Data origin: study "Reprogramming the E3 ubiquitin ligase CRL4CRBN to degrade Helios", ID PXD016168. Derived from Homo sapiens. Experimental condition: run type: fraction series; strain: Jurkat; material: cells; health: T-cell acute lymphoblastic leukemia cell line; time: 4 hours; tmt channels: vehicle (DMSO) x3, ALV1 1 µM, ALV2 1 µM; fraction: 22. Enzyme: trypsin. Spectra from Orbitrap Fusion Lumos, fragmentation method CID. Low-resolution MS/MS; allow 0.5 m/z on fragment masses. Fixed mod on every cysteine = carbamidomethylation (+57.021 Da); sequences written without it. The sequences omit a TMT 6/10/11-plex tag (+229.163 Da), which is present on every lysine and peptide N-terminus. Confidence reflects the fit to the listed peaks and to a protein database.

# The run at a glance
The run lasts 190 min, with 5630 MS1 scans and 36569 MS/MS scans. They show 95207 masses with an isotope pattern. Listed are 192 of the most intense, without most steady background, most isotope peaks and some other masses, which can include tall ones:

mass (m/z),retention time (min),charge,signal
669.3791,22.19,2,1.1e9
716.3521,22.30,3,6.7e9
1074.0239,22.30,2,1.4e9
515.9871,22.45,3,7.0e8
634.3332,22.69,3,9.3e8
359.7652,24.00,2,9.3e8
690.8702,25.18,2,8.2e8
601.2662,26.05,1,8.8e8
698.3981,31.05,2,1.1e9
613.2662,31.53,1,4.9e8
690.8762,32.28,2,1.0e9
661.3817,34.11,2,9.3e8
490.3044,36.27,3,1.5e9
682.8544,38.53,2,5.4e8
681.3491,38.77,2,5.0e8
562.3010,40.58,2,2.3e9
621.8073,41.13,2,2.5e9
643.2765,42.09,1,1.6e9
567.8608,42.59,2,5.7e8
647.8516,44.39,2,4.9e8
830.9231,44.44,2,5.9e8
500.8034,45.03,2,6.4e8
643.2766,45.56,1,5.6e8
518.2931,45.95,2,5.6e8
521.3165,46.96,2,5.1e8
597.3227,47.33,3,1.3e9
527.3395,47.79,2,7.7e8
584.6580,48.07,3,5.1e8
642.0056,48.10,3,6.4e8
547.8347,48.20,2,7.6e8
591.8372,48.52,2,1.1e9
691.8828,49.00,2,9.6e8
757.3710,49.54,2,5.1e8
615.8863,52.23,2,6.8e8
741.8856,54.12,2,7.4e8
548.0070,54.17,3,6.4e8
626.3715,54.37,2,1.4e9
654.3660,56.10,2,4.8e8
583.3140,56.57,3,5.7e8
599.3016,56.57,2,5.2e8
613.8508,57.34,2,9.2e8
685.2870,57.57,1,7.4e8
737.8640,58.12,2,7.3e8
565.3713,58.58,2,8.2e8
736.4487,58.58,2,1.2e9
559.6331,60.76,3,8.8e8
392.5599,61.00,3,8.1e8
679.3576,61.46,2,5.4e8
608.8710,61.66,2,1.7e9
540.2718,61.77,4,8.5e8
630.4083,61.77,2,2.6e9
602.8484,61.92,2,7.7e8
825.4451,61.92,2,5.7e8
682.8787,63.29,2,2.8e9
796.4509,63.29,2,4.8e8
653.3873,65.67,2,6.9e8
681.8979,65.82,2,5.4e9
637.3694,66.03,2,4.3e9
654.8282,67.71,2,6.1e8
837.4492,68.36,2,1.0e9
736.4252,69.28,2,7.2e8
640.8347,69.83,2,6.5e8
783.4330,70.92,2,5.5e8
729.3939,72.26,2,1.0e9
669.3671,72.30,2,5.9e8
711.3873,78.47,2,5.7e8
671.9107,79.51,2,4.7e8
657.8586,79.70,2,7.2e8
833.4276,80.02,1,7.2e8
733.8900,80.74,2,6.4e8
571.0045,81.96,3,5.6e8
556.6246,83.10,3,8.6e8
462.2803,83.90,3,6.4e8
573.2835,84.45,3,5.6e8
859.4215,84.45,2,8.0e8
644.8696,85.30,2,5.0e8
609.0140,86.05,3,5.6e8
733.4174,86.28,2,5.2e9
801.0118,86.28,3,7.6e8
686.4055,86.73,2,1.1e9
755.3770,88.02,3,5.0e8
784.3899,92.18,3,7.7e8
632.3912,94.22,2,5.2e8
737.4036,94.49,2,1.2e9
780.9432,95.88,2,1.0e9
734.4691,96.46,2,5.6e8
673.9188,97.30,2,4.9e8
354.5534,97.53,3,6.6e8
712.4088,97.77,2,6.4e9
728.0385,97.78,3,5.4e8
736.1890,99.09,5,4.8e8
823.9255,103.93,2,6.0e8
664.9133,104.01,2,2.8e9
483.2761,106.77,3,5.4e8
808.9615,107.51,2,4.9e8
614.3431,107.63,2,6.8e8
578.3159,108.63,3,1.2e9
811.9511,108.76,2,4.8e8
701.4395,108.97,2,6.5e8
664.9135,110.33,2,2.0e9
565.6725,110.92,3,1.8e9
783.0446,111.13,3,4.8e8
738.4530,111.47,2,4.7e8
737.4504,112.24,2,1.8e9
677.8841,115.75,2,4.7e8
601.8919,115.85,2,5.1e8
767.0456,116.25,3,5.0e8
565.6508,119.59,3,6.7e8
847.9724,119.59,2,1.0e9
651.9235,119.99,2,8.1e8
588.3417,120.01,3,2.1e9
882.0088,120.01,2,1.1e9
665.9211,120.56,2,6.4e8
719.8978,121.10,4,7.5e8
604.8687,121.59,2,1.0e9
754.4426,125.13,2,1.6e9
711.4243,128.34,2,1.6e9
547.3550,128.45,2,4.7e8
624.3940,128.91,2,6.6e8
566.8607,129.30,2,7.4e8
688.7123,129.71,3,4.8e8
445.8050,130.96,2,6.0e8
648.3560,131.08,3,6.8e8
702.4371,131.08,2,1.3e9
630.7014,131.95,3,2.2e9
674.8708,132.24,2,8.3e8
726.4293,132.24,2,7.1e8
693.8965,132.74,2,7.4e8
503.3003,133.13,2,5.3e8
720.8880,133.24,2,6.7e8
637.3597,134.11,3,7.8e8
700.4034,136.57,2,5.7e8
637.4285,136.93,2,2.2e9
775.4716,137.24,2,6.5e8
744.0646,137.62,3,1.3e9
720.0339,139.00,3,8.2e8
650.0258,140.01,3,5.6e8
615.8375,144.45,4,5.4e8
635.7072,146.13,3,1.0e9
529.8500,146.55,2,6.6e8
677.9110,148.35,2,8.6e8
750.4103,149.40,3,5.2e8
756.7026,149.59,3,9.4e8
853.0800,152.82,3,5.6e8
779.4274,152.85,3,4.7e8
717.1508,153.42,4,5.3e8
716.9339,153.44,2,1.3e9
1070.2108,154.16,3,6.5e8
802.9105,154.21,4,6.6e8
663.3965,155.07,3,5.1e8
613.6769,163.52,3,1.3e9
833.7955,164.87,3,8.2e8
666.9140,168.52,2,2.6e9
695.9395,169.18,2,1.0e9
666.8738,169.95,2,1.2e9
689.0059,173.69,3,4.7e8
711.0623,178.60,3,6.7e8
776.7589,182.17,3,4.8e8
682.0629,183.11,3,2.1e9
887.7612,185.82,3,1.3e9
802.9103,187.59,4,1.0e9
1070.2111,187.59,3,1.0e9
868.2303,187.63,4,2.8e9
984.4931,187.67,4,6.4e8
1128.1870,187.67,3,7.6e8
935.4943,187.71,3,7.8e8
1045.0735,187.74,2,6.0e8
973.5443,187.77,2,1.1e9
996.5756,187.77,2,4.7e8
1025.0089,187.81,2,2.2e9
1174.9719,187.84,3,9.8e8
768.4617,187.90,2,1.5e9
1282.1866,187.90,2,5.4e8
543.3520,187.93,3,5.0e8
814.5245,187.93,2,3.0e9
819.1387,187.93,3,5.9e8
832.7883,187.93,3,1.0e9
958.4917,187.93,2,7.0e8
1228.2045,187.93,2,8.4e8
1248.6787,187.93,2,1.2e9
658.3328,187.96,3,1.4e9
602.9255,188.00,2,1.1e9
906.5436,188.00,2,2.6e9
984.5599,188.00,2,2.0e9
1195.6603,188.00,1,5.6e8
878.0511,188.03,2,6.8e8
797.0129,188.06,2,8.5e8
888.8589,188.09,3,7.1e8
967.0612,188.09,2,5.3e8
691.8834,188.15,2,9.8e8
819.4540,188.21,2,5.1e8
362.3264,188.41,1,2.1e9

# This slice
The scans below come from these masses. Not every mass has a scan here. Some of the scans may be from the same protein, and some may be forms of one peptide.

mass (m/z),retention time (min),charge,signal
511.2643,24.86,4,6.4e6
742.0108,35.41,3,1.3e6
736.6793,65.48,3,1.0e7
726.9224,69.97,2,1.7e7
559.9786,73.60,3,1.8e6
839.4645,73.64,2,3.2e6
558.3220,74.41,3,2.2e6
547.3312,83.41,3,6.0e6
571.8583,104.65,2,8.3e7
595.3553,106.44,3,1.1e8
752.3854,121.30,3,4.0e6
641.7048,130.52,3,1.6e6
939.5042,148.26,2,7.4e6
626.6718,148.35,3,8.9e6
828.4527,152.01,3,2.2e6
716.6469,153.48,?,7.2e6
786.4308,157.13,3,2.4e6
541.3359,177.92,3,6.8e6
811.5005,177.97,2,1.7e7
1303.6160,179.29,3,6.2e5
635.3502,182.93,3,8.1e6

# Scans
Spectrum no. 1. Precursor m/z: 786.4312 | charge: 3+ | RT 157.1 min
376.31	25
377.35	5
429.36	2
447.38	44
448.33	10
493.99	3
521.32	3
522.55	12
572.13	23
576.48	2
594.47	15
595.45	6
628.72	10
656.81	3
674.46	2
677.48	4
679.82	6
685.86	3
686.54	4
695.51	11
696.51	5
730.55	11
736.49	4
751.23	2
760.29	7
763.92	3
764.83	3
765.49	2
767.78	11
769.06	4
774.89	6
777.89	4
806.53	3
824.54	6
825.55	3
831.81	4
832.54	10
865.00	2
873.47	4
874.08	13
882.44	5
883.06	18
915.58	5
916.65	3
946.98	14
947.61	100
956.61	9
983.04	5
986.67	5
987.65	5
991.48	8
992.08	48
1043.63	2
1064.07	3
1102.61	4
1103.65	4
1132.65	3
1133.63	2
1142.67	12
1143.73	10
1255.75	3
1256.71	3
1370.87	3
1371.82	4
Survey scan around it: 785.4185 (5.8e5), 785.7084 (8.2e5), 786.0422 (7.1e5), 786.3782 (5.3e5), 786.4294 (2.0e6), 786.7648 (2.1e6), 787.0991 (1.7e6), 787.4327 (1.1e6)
Proposed peptides:
  QQTSLQAGVLDYETFAK (prob. 99%)
Assigned peaks:
376.31	25	y1+
377.35	5	y1+ iso1
429.36	2	y2-H2O+
447.38	44	y2+
448.33	10	y2+ iso1
493.99	3	unknown
521.32	3	unknown
522.55	12	b8++
572.13	23	b9++
576.48	2	y3-H2O+
594.47	15	y3+
595.45	6	y3+ iso1
628.72	10	b10++
656.81	3	unknown
674.46	2	b4+
677.48	4	unknown
679.82	6	unknown
685.86	3	unknown
686.54	4	unknown
695.51	11	y4+
696.51	5	y4+ iso1
730.55	11	unknown
736.49	4	unknown
751.23	2	unknown
760.29	7	unknown
763.92	3	unknown
764.83	3	unknown
765.49	2	unknown
767.78	11	b12++
769.06	4	unknown
774.89	6	unknown
777.89	4	unknown
806.53	3	y5-H2O+
824.54	6	y5+
825.55	3	y5+ iso1
831.81	4	unknown
832.54	10	unknown
865.00	2	unknown
873.47	4	b14-H2O++
874.08	13	unknown
882.44	5	unknown
883.06	18	unknown
915.58	5	b6+
916.65	3	b6+ iso1
946.98	14	b15-H2O++
947.61	100	unknown
956.61	9	unknown
983.04	5	unknown
986.67	5	b7+
987.65	5	y6+
991.48	8	unknown
992.08	48	unknown
1043.63	2	b8+
1064.07	3	unknown
1102.61	4	y7+
1103.65	4	unknown
1132.65	3	unknown
1133.63	2	unknown
1142.67	12	b9+
1143.73	10	b9+ iso1
1255.75	3	b10+
1256.71	3	unknown
1370.87	3	b11+
1371.82	4	y10+

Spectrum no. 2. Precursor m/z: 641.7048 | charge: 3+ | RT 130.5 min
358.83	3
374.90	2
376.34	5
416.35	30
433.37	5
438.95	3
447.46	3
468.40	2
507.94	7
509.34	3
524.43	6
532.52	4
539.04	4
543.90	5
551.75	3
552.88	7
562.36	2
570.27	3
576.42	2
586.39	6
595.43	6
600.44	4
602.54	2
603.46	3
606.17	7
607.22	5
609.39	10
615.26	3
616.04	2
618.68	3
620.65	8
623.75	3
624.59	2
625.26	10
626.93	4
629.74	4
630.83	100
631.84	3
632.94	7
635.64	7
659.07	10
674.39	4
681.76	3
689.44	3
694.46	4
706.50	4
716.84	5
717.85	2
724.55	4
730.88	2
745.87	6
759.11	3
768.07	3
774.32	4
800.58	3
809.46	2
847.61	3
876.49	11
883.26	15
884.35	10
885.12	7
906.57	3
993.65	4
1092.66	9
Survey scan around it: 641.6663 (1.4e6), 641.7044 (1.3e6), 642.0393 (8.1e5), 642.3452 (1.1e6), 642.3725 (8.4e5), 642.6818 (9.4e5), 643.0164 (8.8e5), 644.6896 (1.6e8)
Proposed peptides:
  KEDVSSIVMSTLR (prob. 99%)
Assigned peaks:
358.83	3	unknown
374.90	2	unknown
376.34	5	unknown
416.35	30	b3++
433.37	5	unknown
438.95	3	unknown
447.46	3	unknown
468.40	2	unknown
507.94	7	unknown
509.34	3	unknown
524.43	6	unknown
532.52	4	unknown
539.04	4	unknown
543.90	5	unknown
551.75	3	unknown
552.88	7	unknown
562.36	2	unknown
570.27	3	unknown
576.42	2	unknown
586.39	6	unknown
595.43	6	unknown
600.44	4	unknown
602.54	2	unknown
603.46	3	unknown
606.17	7	unknown
607.22	5	unknown
609.39	10	b7++
615.26	3	unknown
616.04	2	unknown
618.68	3	unknown
620.65	8	unknown
623.75	3	unknown
624.59	2	unknown
625.26	10	unknown
626.93	4	unknown
629.74	4	unknown
630.83	100	unknown
631.84	3	unknown
632.94	7	unknown
635.64	7	unknown
659.07	10	b8++
674.39	4	unknown
681.76	3	unknown
689.44	3	unknown
694.46	4	unknown
706.50	4	y6+
716.84	5	unknown
717.85	2	unknown
724.55	4	unknown
730.88	2	unknown
745.87	6	unknown
759.11	3	unknown
768.07	3	unknown
774.32	4	unknown
800.58	3	unknown
809.46	2	unknown
847.61	3	unknown
876.49	11	unknown
883.26	15	unknown
884.35	10	unknown
885.12	7	unknown
906.57	3	y8+
993.65	4	y9+
1092.66	9	y10+

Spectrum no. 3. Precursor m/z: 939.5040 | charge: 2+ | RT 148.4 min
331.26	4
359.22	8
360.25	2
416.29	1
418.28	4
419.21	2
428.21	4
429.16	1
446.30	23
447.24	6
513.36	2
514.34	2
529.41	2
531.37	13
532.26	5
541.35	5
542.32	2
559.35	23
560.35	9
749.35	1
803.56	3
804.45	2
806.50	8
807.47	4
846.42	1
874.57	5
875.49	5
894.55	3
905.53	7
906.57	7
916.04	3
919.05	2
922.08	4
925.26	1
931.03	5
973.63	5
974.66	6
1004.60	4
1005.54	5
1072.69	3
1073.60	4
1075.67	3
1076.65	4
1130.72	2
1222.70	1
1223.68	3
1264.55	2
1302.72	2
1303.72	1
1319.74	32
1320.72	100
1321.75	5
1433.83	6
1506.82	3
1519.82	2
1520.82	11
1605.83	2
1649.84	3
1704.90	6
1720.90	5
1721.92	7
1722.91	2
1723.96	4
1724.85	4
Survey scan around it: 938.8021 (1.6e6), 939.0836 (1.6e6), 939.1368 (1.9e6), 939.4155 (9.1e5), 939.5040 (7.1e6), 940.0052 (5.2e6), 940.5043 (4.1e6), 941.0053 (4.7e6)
Proposed peptides:
  ESIPFAVVGSCEVVR (prob. 99%)
Assigned peaks:
331.26	4	a1+
359.22	8	b1+
360.25	2	b1+ iso1
416.29	1	unknown
418.28	4	a2+
419.21	2	unknown
428.21	4	b2-H2O+
429.16	1	b2-H2O+ iso1
446.30	23	b2+
447.24	6	b2+ iso1
513.36	2	unknown
514.34	2	unknown
529.41	2	unknown
531.37	13	a3+
532.26	5	unknown
541.35	5	b3-H2O+
542.32	2	unknown
559.35	23	b3+
560.35	9	b3+ iso1
749.35	1	y6+
803.56	3	b5+
804.45	2	unknown
806.50	8	y7+
807.47	4	y7+ iso1
846.42	1	unknown
874.57	5	b6+
875.49	5	unknown
894.55	3	unknown
905.53	7	y8+
906.57	7	unknown
916.04	3	unknown
919.05	2	unknown
922.08	4	unknown
925.26	1	unknown
931.03	5	unknown
973.63	5	b7+
974.66	6	unknown
1004.60	4	y9+
1005.54	5	unknown
1072.69	3	b8+
1073.60	4	unknown
1075.67	3	y10+
1076.65	4	unknown
1130.72	2	unknown
1222.70	1	y11+
1223.68	3	unknown
1264.55	2	unknown
1302.72	2	y12-NH3+
1303.72	1	y12-NH3+ iso1
1319.74	32	y12+
1320.72	100	unknown
1321.75	5	unknown
1433.83	6	unknown
1506.82	3	unknown
1519.82	2	y14+
1520.82	11	unknown
1605.83	2	unknown
1649.84	3	unknown
1704.90	6	unknown
1720.90	5	unknown
1721.92	7	unknown
1722.91	2	unknown
1723.96	4	unknown
1724.85	4	unknown

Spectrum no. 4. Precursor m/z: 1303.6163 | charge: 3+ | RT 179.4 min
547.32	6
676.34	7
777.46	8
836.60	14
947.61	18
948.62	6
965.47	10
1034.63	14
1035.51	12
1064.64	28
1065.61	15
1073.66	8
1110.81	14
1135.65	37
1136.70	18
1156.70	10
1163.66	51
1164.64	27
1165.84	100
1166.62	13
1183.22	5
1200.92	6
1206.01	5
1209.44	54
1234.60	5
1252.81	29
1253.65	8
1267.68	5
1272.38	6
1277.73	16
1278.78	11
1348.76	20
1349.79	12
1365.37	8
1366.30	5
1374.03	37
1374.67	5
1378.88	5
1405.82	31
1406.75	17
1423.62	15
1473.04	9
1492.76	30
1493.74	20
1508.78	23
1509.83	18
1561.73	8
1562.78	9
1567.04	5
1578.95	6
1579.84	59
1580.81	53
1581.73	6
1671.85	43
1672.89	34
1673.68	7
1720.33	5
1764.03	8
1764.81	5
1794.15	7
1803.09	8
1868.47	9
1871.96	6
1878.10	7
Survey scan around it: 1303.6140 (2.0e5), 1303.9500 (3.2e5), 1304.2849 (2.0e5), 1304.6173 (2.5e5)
Proposed peptides:
  QLSYDEVVNQSSPSNCTVYCGGVTSGLTEQLMR (prob. 99%)
Assigned peaks:
547.32	6	y4+
676.34	7	y5+
777.46	8	y6+
836.60	14	b5+ or y15++
947.61	18	y8+
948.62	6	y8+ iso1
965.47	10	b6+
1034.63	14	y9+
1035.51	12	y9+ iso1
1064.64	28	b7+
1065.61	15	b7+ iso1
1073.66	8	y19++
1110.81	14	b18-H2O++
1135.65	37	y10+
1136.70	18	y10+ iso1
1156.70	10	y21-H2O++
1163.66	51	b8+
1164.64	27	b8+ iso1
1165.84	100	y21++
1166.62	13	unknown
1183.22	5	unknown
1200.92	6	unknown
1206.01	5	unknown
1209.44	54	y22++
1234.60	5	y11+
1252.81	29	y23++
1253.65	8	unknown
1267.68	5	unknown
1272.38	6	b20-H2O++
1277.73	16	b9+
1278.78	11	b9+ iso1
1348.76	20	y13+
1349.79	12	y13+ iso1
1365.37	8	unknown
1366.30	5	unknown
1374.03	37	y25++
1374.67	5	unknown
1378.88	5	b23-H2O++
1405.82	31	b10+
1406.75	17	b10+ iso1
1423.62	15	y26++
1473.04	9	y27++ or b25-H2O++
1492.76	30	b11+
1493.74	20	b11+ iso1
1508.78	23	y14+
1509.83	18	y14+ iso1
1561.73	8	unknown
1562.78	9	unknown
1567.04	5	b27++
1578.95	6	unknown
1579.84	59	b12+
1580.81	53	b12+ iso1
1581.73	6	unknown
1671.85	43	y15+
1672.89	34	y15+ iso1
1673.68	7	unknown
1720.33	5	unknown
1764.03	8	b14+
1764.81	5	unknown
1794.15	7	unknown
1803.09	8	unknown
1868.47	9	unknown
1871.96	6	y17+
1878.10	7	b15+

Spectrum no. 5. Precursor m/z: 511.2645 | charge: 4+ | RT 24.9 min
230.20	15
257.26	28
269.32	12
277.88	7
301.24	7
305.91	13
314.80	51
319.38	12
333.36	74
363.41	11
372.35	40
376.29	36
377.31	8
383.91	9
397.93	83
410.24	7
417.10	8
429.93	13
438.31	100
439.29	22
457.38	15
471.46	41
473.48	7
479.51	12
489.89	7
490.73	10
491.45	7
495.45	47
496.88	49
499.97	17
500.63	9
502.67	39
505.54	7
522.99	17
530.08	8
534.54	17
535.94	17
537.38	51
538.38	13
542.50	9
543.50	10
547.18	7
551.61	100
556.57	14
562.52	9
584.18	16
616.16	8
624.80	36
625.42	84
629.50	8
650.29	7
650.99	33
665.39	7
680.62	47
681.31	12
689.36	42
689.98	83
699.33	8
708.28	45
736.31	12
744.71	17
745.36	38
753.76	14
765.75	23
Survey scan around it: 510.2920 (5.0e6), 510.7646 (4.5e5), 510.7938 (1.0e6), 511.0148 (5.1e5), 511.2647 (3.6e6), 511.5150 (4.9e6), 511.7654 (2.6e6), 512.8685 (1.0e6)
Proposed peptides:
  AHVQEFGSVDDDHK (prob. 99%)
Assigned peaks:
230.20	15	unknown
257.26	28	y2++
269.32	12	b3++
277.88	7	unknown
301.24	7	b1+
305.91	13	unknown
314.80	51	unknown
319.38	12	unknown
333.36	74	b4++
363.41	11	unknown
372.35	40	y4++
376.29	36	y1+
377.31	8	y1+ iso1
383.91	9	unknown
397.93	83	b5++
410.24	7	a2+
417.10	8	unknown
429.93	13	y5++
438.31	100	b2+
439.29	22	b2+ iso1
457.38	15	unknown
471.46	41	b6++
473.48	7	unknown
479.51	12	y6++
489.89	7	unknown
490.73	10	unknown
491.45	7	unknown
495.45	47	y2-H2O+
496.88	49	unknown
499.97	17	b7++
500.63	9	unknown
502.67	39	y11+++
505.54	7	unknown
522.99	17	y7++
530.08	8	unknown
534.54	17	unknown
535.94	17	unknown
537.38	51	b3+
538.38	13	b3+ iso1
542.50	9	unknown
543.50	10	b8++
547.18	7	unknown
551.61	100	y8++
556.57	14	unknown
562.52	9	unknown
584.18	16	unknown
616.16	8	unknown
624.80	36	y9++
625.42	84	unknown
629.50	8	unknown
650.29	7	b10++
650.99	33	unknown
665.39	7	b4+
680.62	47	unknown
681.31	12	unknown
689.36	42	y10++
689.98	83	unknown
699.33	8	unknown
708.28	45	b11++
736.31	12	unknown
744.71	17	unknown
745.36	38	unknown
753.76	14	y11++
765.75	23	b12++

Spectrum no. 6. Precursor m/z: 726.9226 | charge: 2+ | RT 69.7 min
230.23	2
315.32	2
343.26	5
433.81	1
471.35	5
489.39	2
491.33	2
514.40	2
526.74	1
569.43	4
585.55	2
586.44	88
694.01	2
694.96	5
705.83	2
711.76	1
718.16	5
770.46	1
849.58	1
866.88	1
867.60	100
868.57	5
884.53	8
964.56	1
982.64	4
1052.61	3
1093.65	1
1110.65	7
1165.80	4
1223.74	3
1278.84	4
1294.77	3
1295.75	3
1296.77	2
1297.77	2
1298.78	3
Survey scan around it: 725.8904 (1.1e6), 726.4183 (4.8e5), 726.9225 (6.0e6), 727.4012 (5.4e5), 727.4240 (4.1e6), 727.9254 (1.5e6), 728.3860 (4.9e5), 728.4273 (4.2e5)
Proposed peptides:
  LQDPSNPAIIR (prob. 99%)
Assigned peaks:
230.23	2	unknown
315.32	2	a1+
343.26	5	b1+
433.81	1	unknown
471.35	5	b2+
489.39	2	unknown
491.33	2	unknown
514.40	2	unknown
526.74	1	unknown
569.43	4	unknown
585.55	2	unknown
586.44	88	b3+
694.01	2	unknown
694.96	5	unknown
705.83	2	unknown
711.76	1	unknown
718.16	5	precursor-H2O++
770.46	1	b5+
849.58	1	y8-H2O+
866.88	1	unknown
867.60	100	y8+
868.57	5	y8+ iso1
884.53	8	b6+
964.56	1	unknown
982.64	4	y9+
1052.61	3	b8+
1093.65	1	y10-NH3+
1110.65	7	y10+
1165.80	4	b9+
1223.74	3	unknown
1278.84	4	b10+
1294.77	3	unknown
1295.75	3	unknown
1296.77	2	unknown
1297.77	2	unknown
1298.78	3	unknown

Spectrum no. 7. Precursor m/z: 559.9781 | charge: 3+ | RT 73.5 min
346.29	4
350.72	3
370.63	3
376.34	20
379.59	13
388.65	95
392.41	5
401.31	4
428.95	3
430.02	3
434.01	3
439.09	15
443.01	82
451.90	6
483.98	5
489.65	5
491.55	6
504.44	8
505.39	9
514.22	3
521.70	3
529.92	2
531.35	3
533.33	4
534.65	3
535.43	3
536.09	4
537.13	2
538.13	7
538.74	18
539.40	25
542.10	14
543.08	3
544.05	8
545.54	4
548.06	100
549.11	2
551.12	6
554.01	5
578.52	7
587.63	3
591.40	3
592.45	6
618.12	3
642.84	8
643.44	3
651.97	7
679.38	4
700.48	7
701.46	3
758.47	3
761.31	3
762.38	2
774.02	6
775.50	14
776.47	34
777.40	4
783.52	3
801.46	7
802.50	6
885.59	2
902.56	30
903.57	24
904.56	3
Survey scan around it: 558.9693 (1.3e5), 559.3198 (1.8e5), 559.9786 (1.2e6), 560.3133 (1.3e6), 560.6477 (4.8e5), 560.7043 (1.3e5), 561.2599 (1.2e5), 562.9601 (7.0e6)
Proposed peptides:
  VNWATTPSSQ(+0.98)K (prob. 95%)
Assigned peaks:
346.29	4	unknown
350.72	3	unknown
370.63	3	unknown
376.34	20	y1+
379.59	13	unknown
388.65	95	y5++
392.41	5	unknown
401.31	4	unknown
428.95	3	unknown
430.02	3	unknown
434.01	3	unknown
439.09	15	y6++
443.01	82	b6-H2O++
451.90	6	unknown
483.98	5	unknown
489.65	5	unknown
491.55	6	unknown
504.44	8	unknown
505.39	9	y2+
514.22	3	unknown
521.70	3	unknown
529.92	2	unknown
531.35	3	unknown
533.33	4	unknown
534.65	3	unknown
535.43	3	unknown
536.09	4	unknown
537.13	2	unknown
538.13	7	unknown
538.74	18	unknown
539.40	25	unknown
542.10	14	unknown
543.08	3	unknown
544.05	8	unknown
545.54	4	unknown
548.06	100	unknown
549.11	2	unknown
551.12	6	unknown
554.01	5	unknown
578.52	7	unknown
587.63	3	unknown
591.40	3	unknown
592.45	6	y3+
618.12	3	unknown
642.84	8	unknown
643.44	3	unknown
651.97	7	unknown
679.38	4	y4+
700.48	7	b4+
701.46	3	b4+ iso1
758.47	3	unknown
761.31	3	unknown
762.38	2	unknown
774.02	6	unknown
775.50	14	unknown
776.47	34	y5+
777.40	4	y5+ iso1
783.52	3	unknown
801.46	7	b5+
802.50	6	unknown
885.59	2	unknown
902.56	30	b6+
903.57	24	unknown
904.56	3	unknown

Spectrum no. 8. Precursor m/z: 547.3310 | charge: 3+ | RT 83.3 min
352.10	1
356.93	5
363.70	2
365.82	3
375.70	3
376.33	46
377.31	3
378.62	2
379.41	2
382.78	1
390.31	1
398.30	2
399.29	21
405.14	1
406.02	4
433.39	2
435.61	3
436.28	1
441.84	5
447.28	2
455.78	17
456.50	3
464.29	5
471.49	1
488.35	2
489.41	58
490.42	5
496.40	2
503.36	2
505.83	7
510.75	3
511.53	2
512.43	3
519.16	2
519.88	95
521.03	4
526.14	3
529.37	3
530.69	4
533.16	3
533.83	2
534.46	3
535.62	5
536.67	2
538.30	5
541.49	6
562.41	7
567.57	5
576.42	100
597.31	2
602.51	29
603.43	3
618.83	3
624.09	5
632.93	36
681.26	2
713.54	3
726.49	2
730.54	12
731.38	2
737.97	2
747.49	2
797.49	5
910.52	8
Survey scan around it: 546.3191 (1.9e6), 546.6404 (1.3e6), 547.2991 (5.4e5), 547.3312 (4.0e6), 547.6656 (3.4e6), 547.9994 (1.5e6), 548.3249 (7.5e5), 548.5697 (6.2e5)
Proposed peptides:
  EHTEALQLLK (prob. 99%)
Assigned peaks:
352.10	1	unknown
356.93	5	unknown
363.70	2	unknown
365.82	3	unknown
375.70	3	unknown
376.33	46	y1+
377.31	3	y1+ iso1
378.62	2	unknown
379.41	2	unknown
382.78	1	unknown
390.31	1	unknown
398.30	2	unknown
399.29	21	b5++
405.14	1	unknown
406.02	4	unknown
433.39	2	unknown
435.61	3	unknown
436.28	1	unknown
441.84	5	unknown
447.28	2	unknown
455.78	17	b6++
456.50	3	unknown
464.29	5	unknown
471.49	1	unknown
488.35	2	unknown
489.41	58	y2+
490.42	5	y2+ iso1
496.40	2	unknown
503.36	2	unknown
505.83	7	unknown
510.75	3	unknown
511.53	2	unknown
512.43	3	unknown
519.16	2	unknown
519.88	95	b7++
521.03	4	unknown
526.14	3	unknown
529.37	3	unknown
530.69	4	unknown
533.16	3	unknown
533.83	2	unknown
534.46	3	unknown
535.62	5	unknown
536.67	2	unknown
538.30	5	unknown
541.49	6	unknown
562.41	7	unknown
567.57	5	unknown
576.42	100	b8++
597.31	2	unknown
602.51	29	y3+
603.43	3	y3+ iso1
618.83	3	unknown
624.09	5	unknown
632.93	36	b9++
681.26	2	unknown
713.54	3	y4-NH3+
726.49	2	unknown
730.54	12	y4+
731.38	2	y4+ iso1
737.97	2	unknown
747.49	2	unknown
797.49	5	b5+
910.52	8	b6+

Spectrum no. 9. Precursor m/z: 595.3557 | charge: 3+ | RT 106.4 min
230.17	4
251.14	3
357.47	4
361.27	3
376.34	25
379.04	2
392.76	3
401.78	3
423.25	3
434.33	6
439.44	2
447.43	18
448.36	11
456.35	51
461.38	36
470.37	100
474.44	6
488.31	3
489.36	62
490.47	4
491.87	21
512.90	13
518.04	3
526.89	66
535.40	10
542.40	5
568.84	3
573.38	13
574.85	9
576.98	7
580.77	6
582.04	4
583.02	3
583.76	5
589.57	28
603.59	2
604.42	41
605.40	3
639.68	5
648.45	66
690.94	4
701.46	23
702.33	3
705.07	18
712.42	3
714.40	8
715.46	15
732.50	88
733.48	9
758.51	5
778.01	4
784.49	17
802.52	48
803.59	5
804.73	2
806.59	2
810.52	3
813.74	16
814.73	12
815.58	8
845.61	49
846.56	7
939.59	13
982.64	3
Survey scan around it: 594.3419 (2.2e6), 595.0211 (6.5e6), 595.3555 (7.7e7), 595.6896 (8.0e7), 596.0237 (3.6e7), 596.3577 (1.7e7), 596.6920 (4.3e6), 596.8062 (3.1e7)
Proposed peptides:
  MLVQTHLQDLK (prob. 99%)
Assigned peaks:
230.17	4	unknown
251.14	3	unknown
357.47	4	unknown
361.27	3	b1+
376.34	25	y1+
379.04	2	unknown
392.76	3	unknown
401.78	3	b5++
423.25	3	y5++
434.33	6	unknown
439.44	2	unknown
447.43	18	unknown
448.36	11	unknown
456.35	51	b2-H2O+
461.38	36	b6-H2O++
470.37	100	b6++
474.44	6	b2+
488.31	3	unknown
489.36	62	y2+
490.47	4	y2+ iso1
491.87	21	y6++
512.90	13	unknown
518.04	3	unknown
526.89	66	b7++
535.40	10	unknown
542.40	5	y7++
568.84	3	unknown
573.38	13	b3+
574.85	9	unknown
576.98	7	unknown
580.77	6	unknown
582.04	4	unknown
583.02	3	unknown
583.76	5	unknown
589.57	28	precursor-H2O+++
603.59	2	unknown
604.42	41	y3+
605.40	3	y3+ iso1
639.68	5	unknown
648.45	66	b9++
690.94	4	unknown
701.46	23	b4+
702.33	3	b4+ iso1
705.07	18	b10++
712.42	3	y10++
714.40	8	y4-H2O+
715.46	15	y4-NH3+
732.50	88	y4+
733.48	9	y4+ iso1
758.51	5	unknown
778.01	4	unknown
784.49	17	b5-H2O+
802.52	48	b5+
803.59	5	b5+ iso1
804.73	2	unknown
806.59	2	unknown
810.52	3	unknown
813.74	16	unknown
814.73	12	unknown
815.58	8	unknown
845.61	49	y5+
846.56	7	y5+ iso1
939.59	13	b6+
982.64	3	y6+

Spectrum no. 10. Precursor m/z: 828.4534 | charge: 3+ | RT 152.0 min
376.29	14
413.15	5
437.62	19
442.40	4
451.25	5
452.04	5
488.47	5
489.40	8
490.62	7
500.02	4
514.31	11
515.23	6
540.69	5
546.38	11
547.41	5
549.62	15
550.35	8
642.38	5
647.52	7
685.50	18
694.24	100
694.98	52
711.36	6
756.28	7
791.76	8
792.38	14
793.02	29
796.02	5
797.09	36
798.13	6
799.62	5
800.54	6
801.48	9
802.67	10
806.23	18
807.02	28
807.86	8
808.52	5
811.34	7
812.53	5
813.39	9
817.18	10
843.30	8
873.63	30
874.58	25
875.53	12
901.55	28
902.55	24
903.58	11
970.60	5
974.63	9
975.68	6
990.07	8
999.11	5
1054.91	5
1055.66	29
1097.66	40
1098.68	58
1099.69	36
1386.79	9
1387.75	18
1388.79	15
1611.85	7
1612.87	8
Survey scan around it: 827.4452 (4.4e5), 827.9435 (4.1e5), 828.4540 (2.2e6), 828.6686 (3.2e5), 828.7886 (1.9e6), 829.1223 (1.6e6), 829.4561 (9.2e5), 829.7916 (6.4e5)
Proposed peptides:
  MPALSATPVPADETPETGLK (prob. 99%)
Assigned peaks:
376.29	14	y1+
413.15	5	unknown
437.62	19	y6++
442.40	4	unknown
451.25	5	unknown
452.04	5	unknown
488.47	5	unknown
489.40	8	y2+
490.62	7	unknown
500.02	4	unknown
514.31	11	unknown
515.23	6	unknown
540.69	5	unknown
546.38	11	y3+
547.41	5	y3+ iso1
549.62	15	b9++
550.35	8	unknown
642.38	5	b4+
647.52	7	y4+
685.50	18	unknown
694.24	100	y11++
694.98	52	unknown
711.36	6	b5-H2O+
756.28	7	unknown
791.76	8	unknown
792.38	14	y13++
793.02	29	unknown
796.02	5	unknown
797.09	36	b14-H2O++
798.13	6	unknown
799.62	5	unknown
800.54	6	b6+
801.48	9	unknown
802.67	10	unknown
806.23	18	b14++
807.02	28	unknown
807.86	8	unknown
808.52	5	unknown
811.34	7	unknown
812.53	5	unknown
813.39	9	unknown
817.18	10	unknown
843.30	8	unknown
873.63	30	y6+
874.58	25	unknown
875.53	12	unknown
901.55	28	b7+
902.55	24	unknown
903.58	11	unknown
970.60	5	a8+
974.63	9	y7+
975.68	6	y7+ iso1
990.07	8	unknown
999.11	5	unknown
1054.91	5	unknown
1055.66	29	unknown
1097.66	40	b9+
1098.68	58	unknown
1099.69	36	unknown
1386.79	9	y11+
1387.75	18	unknown
1388.79	15	unknown
1611.85	7	unknown
1612.87	8	unknown

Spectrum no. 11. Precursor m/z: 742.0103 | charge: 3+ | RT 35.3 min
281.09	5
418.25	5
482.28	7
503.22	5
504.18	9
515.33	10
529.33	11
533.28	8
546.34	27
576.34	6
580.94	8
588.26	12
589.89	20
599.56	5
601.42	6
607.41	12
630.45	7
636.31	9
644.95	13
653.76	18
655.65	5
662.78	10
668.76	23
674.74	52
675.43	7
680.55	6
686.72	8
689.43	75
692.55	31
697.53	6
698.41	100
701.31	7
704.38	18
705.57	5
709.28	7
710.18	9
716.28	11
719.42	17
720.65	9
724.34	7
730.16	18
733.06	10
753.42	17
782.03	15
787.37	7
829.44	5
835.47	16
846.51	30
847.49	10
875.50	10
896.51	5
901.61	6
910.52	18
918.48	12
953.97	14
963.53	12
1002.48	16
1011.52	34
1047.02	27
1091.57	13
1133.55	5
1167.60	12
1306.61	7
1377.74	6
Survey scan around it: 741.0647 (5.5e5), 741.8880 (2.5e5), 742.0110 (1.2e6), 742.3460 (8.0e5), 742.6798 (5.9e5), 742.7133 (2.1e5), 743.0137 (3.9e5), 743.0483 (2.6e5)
Proposed peptides:
  M(+15.99)QAQMQQSQAQGEQSDAL (prob. 98%)
Assigned peaks:
281.09	5	unknown
418.25	5	b5++
482.28	7	b6++
503.22	5	unknown
504.18	9	unknown
515.33	10	y5-H2O+
529.33	11	unknown
533.28	8	y5+
546.34	27	b7++
576.34	6	b3+
580.94	8	unknown
588.26	12	unknown
589.89	20	b8++
599.56	5	unknown
601.42	6	unknown
607.41	12	unknown
630.45	7	unknown
636.31	9	unknown
644.95	13	b9-H2O++
653.76	18	b9++
655.65	5	unknown
662.78	10	unknown
668.76	23	unknown
674.74	52	unknown
675.43	7	unknown
680.55	6	b10-H2O++
686.72	8	unknown
689.43	75	b10++
692.55	31	unknown
697.53	6	unknown
698.41	100	unknown
701.31	7	y7-H2O+
704.38	18	b4+
705.57	5	b4+ iso1
709.28	7	unknown
710.18	9	unknown
716.28	11	unknown
719.42	17	y7+
720.65	9	unknown
724.34	7	unknown
730.16	18	unknown
733.06	10	unknown
753.42	17	b11++
782.03	15	b12++
787.37	7	unknown
829.44	5	y8-H2O+
835.47	16	b5+
846.51	30	b13++
847.49	10	unknown
875.50	10	unknown
896.51	5	unknown
901.61	6	unknown
910.52	18	b14++
918.48	12	y9+
953.97	14	b15++
963.53	12	b6+
1002.48	16	b16-H2O++
1011.52	34	b16++
1047.02	27	b17++
1091.57	13	b7+
1133.55	5	y11+
1167.60	12	unknown
1306.61	7	b9+
1377.74	6	b10+

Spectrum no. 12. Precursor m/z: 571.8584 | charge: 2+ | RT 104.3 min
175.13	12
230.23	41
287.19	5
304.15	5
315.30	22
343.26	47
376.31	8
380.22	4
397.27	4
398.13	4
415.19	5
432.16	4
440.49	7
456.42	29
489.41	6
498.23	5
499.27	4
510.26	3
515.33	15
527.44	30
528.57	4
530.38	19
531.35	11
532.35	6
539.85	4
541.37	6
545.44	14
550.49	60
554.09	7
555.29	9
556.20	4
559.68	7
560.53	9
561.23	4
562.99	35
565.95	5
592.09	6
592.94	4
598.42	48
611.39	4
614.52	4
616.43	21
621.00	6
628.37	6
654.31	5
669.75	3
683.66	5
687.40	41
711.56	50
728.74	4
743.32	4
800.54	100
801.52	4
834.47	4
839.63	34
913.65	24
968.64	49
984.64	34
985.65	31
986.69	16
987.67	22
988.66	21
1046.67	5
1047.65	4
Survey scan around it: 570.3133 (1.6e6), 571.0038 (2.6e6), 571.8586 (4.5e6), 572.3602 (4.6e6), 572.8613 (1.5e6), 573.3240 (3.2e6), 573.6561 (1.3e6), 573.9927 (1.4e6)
Proposed peptides:
  LALALQER (prob. 80%)
  LLAALQER (prob. 20%)
Assigned peaks under the best match:
175.13	12	y1+
230.23	41	unknown
287.19	5	y2-NH3+
304.15	5	y2+
315.30	22	a1+
343.26	47	b1+
376.31	8	unknown
380.22	4	unknown
397.27	4	unknown
398.13	4	unknown
415.19	5	y3-NH3+
432.16	4	y3+
440.49	7	unknown
456.42	29	unknown
489.41	6	unknown
498.23	5	unknown
499.27	4	unknown
510.26	3	unknown
515.33	15	unknown
527.44	30	b3+
528.57	4	b3+ iso1
530.38	19	unknown
531.35	11	unknown
532.35	6	unknown
539.85	4	unknown
541.37	6	unknown
545.44	14	y4+
550.49	60	unknown
554.09	7	unknown
555.29	9	unknown
556.20	4	unknown
559.68	7	unknown
560.53	9	unknown
561.23	4	unknown
562.99	35	precursor-H2O++
565.95	5	unknown
592.09	6	unknown
592.94	4	unknown
598.42	48	b4+
611.39	4	unknown
614.52	4	unknown
616.43	21	y5+
621.00	6	unknown
628.37	6	unknown
654.31	5	unknown
669.75	3	unknown
683.66	5	a5+
687.40	41	unknown
711.56	50	b5+
728.74	4	unknown
743.32	4	unknown
800.54	100	y7+
801.52	4	y7+ iso1
834.47	4	unknown
839.63	34	b6+
913.65	24	unknown
968.64	49	b7+
984.64	34	unknown
985.65	31	unknown
986.69	16	unknown
987.67	22	unknown
988.66	21	unknown
1046.67	5	unknown
1047.65	4	unknown

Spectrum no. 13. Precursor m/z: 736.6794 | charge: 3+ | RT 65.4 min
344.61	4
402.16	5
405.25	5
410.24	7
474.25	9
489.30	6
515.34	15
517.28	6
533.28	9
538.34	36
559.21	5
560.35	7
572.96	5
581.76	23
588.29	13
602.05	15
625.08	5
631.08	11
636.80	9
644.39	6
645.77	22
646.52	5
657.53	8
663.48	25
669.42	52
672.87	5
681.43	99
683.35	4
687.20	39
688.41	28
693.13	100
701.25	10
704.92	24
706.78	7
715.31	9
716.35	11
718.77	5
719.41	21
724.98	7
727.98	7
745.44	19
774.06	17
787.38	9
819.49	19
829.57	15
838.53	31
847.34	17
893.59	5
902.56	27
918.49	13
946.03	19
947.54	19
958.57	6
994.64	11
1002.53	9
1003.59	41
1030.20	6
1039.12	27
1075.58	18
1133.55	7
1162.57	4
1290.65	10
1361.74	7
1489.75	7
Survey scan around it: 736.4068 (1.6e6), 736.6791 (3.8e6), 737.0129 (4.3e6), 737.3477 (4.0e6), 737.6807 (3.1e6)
Relative to scan 11, the neutral mass is about 15.99 Da lighter. The peaks in common include scan 11's y5+, y7+, y9+ and y11+. Shifted by that mass, divided by the ion's charge: that scan's b3+ to 560.35, b5+ to 819.49, b5++ to 410.24, b6+ to 947.54, b6++ to 474.25.
Proposed peptides:
  MQAQMQQSQAQGEQSDAL (prob. 99%)
Assigned peaks:
344.61	4	unknown
402.16	5	unknown
405.25	5	y4+
410.24	7	b5++
474.25	9	b6++
489.30	6	b2+
515.34	15	y5-H2O+
517.28	6	unknown
533.28	9	y5+
538.34	36	b7++
559.21	5	unknown
560.35	7	b3+
572.96	5	unknown
581.76	23	unknown
588.29	13	unknown
602.05	15	unknown
625.08	5	unknown
631.08	11	unknown
636.80	9	b9-H2O++
644.39	6	y6-H2O+
645.77	22	b9++
646.52	5	unknown
657.53	8	unknown
663.48	25	unknown
669.42	52	unknown
672.87	5	unknown
681.43	99	b10++
683.35	4	unknown
687.20	39	unknown
688.41	28	unknown
693.13	100	unknown
701.25	10	unknown
704.92	24	unknown
706.78	7	unknown
715.31	9	unknown
716.35	11	unknown
718.77	5	unknown
719.41	21	y7+
724.98	7	unknown
727.98	7	unknown
745.44	19	b11++
774.06	17	b12++
787.38	9	unknown
819.49	19	b5+
829.57	15	unknown
838.53	31	b13++
847.34	17	y8+
893.59	5	b14-H2O++
902.56	27	b14++
918.49	13	y9+
946.03	19	b15++
947.54	19	b6+
958.57	6	unknown
994.64	11	b16-H2O++
1002.53	9	unknown
1003.59	41	b16++
1030.20	6	b17-H2O++
1039.12	27	b17++
1075.58	18	b7+
1133.55	7	y11+
1162.57	4	b8+
1290.65	10	b9+
1361.74	7	b10+
1489.75	7	b11+

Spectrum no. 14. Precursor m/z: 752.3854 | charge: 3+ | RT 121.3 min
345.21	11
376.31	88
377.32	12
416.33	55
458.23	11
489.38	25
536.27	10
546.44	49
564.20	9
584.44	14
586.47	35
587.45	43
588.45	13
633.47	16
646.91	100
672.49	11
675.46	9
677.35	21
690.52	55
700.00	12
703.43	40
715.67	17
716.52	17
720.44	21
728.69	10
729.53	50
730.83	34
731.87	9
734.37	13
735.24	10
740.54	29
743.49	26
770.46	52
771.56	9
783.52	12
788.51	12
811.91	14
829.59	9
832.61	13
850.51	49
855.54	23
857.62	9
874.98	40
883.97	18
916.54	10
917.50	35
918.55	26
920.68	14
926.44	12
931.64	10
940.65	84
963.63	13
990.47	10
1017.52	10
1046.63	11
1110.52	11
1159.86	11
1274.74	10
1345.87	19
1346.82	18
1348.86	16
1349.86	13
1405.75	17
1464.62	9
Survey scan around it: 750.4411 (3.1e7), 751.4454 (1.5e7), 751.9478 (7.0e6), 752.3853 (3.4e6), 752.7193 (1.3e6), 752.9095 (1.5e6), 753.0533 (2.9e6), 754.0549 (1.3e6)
Proposed peptides:
  SVPAWSCQM(+15.99)ICGSGLK (prob. 99%)
Assigned peaks:
345.21	11	unknown
376.31	88	y1+
377.32	12	y1+ iso1
416.33	55	b2+
458.23	11	unknown
489.38	25	y2+
536.27	10	unknown
546.44	49	y3+
564.20	9	unknown
584.44	14	b4+
586.47	35	unknown
587.45	43	unknown
588.45	13	unknown
633.47	16	y4+
646.91	100	b9++
672.49	11	y5-H2O+
675.46	9	unknown
677.35	21	unknown
690.52	55	y5+
700.00	12	y10++
703.43	40	b10++
715.67	17	unknown
716.52	17	unknown
720.44	21	unknown
728.69	10	unknown
729.53	50	unknown
730.83	34	unknown
731.87	9	unknown
734.37	13	y11-H2O++
735.24	10	unknown
740.54	29	unknown
743.49	26	y11++
770.46	52	b5+
771.56	9	b5+ iso1
783.52	12	b11++
788.51	12	unknown
811.91	14	b12++
829.59	9	unknown
832.61	13	unknown
850.51	49	y6+
855.54	23	b13++
857.62	9	b6+
874.98	40	b14-H2O++
883.97	18	b14++
916.54	10	unknown
917.50	35	unknown
918.55	26	unknown
920.68	14	y14++
926.44	12	unknown
931.64	10	b15-H2O++
940.65	84	b15++
963.63	13	y7+
990.47	10	unknown
1017.52	10	b7+
1046.63	11	unknown
1110.52	11	y8+
1159.86	11	unknown
1274.74	10	unknown
1345.87	19	unknown
1346.82	18	unknown
1348.86	16	unknown
1349.86	13	unknown
1405.75	17	b10+
1464.62	9	unknown

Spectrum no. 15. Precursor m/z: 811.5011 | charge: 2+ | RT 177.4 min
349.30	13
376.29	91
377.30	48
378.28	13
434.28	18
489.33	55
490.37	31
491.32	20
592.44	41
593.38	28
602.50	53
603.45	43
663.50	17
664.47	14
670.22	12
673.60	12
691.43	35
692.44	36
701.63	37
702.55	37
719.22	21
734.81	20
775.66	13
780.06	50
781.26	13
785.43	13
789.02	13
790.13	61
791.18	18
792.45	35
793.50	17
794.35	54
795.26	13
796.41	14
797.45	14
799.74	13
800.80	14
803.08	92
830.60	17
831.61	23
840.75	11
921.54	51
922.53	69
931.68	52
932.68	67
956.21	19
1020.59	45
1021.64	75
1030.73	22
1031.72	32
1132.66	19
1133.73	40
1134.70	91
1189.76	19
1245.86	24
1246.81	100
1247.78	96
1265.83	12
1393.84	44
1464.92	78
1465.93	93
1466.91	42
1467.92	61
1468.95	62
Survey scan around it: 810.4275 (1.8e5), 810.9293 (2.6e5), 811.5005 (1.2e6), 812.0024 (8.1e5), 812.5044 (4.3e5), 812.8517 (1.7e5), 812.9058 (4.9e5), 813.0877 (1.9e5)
Proposed peptides:
  FGGTVTEVLLK (prob. 99%)
Assigned peaks:
349.30	13	a1+
376.29	91	y1+
377.30	48	unknown
378.28	13	unknown
434.28	18	b2+
489.33	55	y2+
490.37	31	unknown
491.32	20	b3+
592.44	41	b4+
593.38	28	unknown
602.50	53	y3+
603.45	43	unknown
663.50	17	a5+
664.47	14	unknown
670.22	12	unknown
673.60	12	unknown
691.43	35	b5+
692.44	36	unknown
701.63	37	y4+
702.55	37	unknown
719.22	21	unknown
734.81	20	unknown
775.66	13	unknown
780.06	50	unknown
781.26	13	unknown
785.43	13	unknown
789.02	13	unknown
790.13	61	unknown
791.18	18	unknown
792.45	35	b6+
793.50	17	b6+ iso1
794.35	54	unknown
795.26	13	unknown
796.41	14	unknown
797.45	14	unknown
799.74	13	unknown
800.80	14	unknown
803.08	92	unknown
830.60	17	y5+
831.61	23	unknown
840.75	11	unknown
921.54	51	b7+
922.53	69	unknown
931.68	52	y6+
932.68	67	unknown
956.21	19	unknown
1020.59	45	b8+
1021.64	75	unknown
1030.73	22	y7+
1031.72	32	unknown
1132.66	19	unknown
1133.73	40	b9+
1134.70	91	unknown
1189.76	19	unknown
1245.86	24	y10+
1246.81	100	b10+
1247.78	96	b10+ iso1
1265.83	12	unknown
1393.84	44	unknown
1464.92	78	unknown
1465.93	93	unknown
1466.91	42	unknown
1467.92	61	unknown
1468.95	62	unknown

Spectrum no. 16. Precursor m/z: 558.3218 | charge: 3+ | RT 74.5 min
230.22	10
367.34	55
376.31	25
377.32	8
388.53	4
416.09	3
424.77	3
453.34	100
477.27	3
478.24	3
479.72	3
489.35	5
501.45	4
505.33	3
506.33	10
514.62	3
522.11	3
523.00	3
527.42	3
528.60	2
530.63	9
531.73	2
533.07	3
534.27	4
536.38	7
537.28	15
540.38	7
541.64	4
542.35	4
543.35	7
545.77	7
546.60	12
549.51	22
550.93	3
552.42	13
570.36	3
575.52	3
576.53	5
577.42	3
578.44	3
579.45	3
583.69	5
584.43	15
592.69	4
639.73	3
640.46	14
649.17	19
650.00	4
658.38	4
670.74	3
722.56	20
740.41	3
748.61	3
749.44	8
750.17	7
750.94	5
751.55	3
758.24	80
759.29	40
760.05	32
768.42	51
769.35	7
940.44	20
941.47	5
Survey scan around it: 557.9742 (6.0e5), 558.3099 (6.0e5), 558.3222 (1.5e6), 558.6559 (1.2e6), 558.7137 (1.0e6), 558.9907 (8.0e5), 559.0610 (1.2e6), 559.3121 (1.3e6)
Proposed peptides: unassigned

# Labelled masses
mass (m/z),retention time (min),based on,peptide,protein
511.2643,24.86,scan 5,AHVQEFGSVDDDHK,KLC4
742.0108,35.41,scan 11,M(+15.99)QAQMQQSQAQGEQSDAL,SEPTIN1
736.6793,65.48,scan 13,MQAQMQQSQAQGEQSDAL,SEPTIN1
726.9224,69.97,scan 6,LQDPSNPAIIR,RRN3P2 (or a close relative)
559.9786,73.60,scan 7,VNWATTPSSQ(+0.98)K,TIA1 (or a close relative)
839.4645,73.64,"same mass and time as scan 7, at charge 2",VNWATTPSSQ(+0.98)K,TIA1 (or a close relative)
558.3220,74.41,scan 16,unlabelled,-
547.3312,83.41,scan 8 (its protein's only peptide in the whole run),EHTEALQLLK,TRIM62 (rests on one peptide)
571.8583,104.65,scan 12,LALALQER (uncertain),"SYNE1, if the peptide is right"
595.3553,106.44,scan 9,MLVQTHLQDLK,SEPTIN1
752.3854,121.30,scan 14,SVPAWSCQM(+15.99)ICGSGLK,ACAT2
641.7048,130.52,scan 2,KEDVSSIVMSTLR,SYNE1
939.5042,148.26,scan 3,ESIPFAVVGSCEVVR,SEPTIN1
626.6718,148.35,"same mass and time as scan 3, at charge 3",ESIPFAVVGSCEVVR,SEPTIN1
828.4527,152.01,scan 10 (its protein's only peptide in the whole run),MPALSATPVPADETPETGLK,MLLT6 (rests on one peptide)
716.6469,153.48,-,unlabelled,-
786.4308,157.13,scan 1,QQTSLQAGVLDYETFAK,SYNE1
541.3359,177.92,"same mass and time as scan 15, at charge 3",FGGTVTEVLLK,RRN3P2 (or a close relative)
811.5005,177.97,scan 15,FGGTVTEVLLK,RRN3P2 (or a close relative)
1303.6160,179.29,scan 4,QLSYDEVVNQSSPSNCTVYCGGVTSGLTEQLMR,TIA1
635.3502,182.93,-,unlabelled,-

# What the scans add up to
- Scans 1 and 2: 2 peptides of Nesprin-1 (SYNE1, Q8NF91). These scans cover residues 7093-7105 and 7343-7359 of its 8797 residues. Scan 12 may belong here too.
- Scans 3, 9, 11 and 13: 3 peptides of Septin-1 (SEPTIN1, Q8WYJ6). These scans cover residues 226-240, 273-283 and 355-372 of its 372 residues.
- Scans 4 and 7: 2 peptides of Cytotoxic granule associated RNA binding protein TIA1 (TIA1, P31483). These scans cover residues 78-88 and 199-231 of its 386 residues. 1 of the peptides could also come from a close relative.
- Scans 6 and 15: 2 peptides of Putative RRN3-like protein RRN3P2 (RRN3P2, A6NIE6). These scans cover residues 52-62 and 276-286 of its 340 residues. Each could also come from a close relative.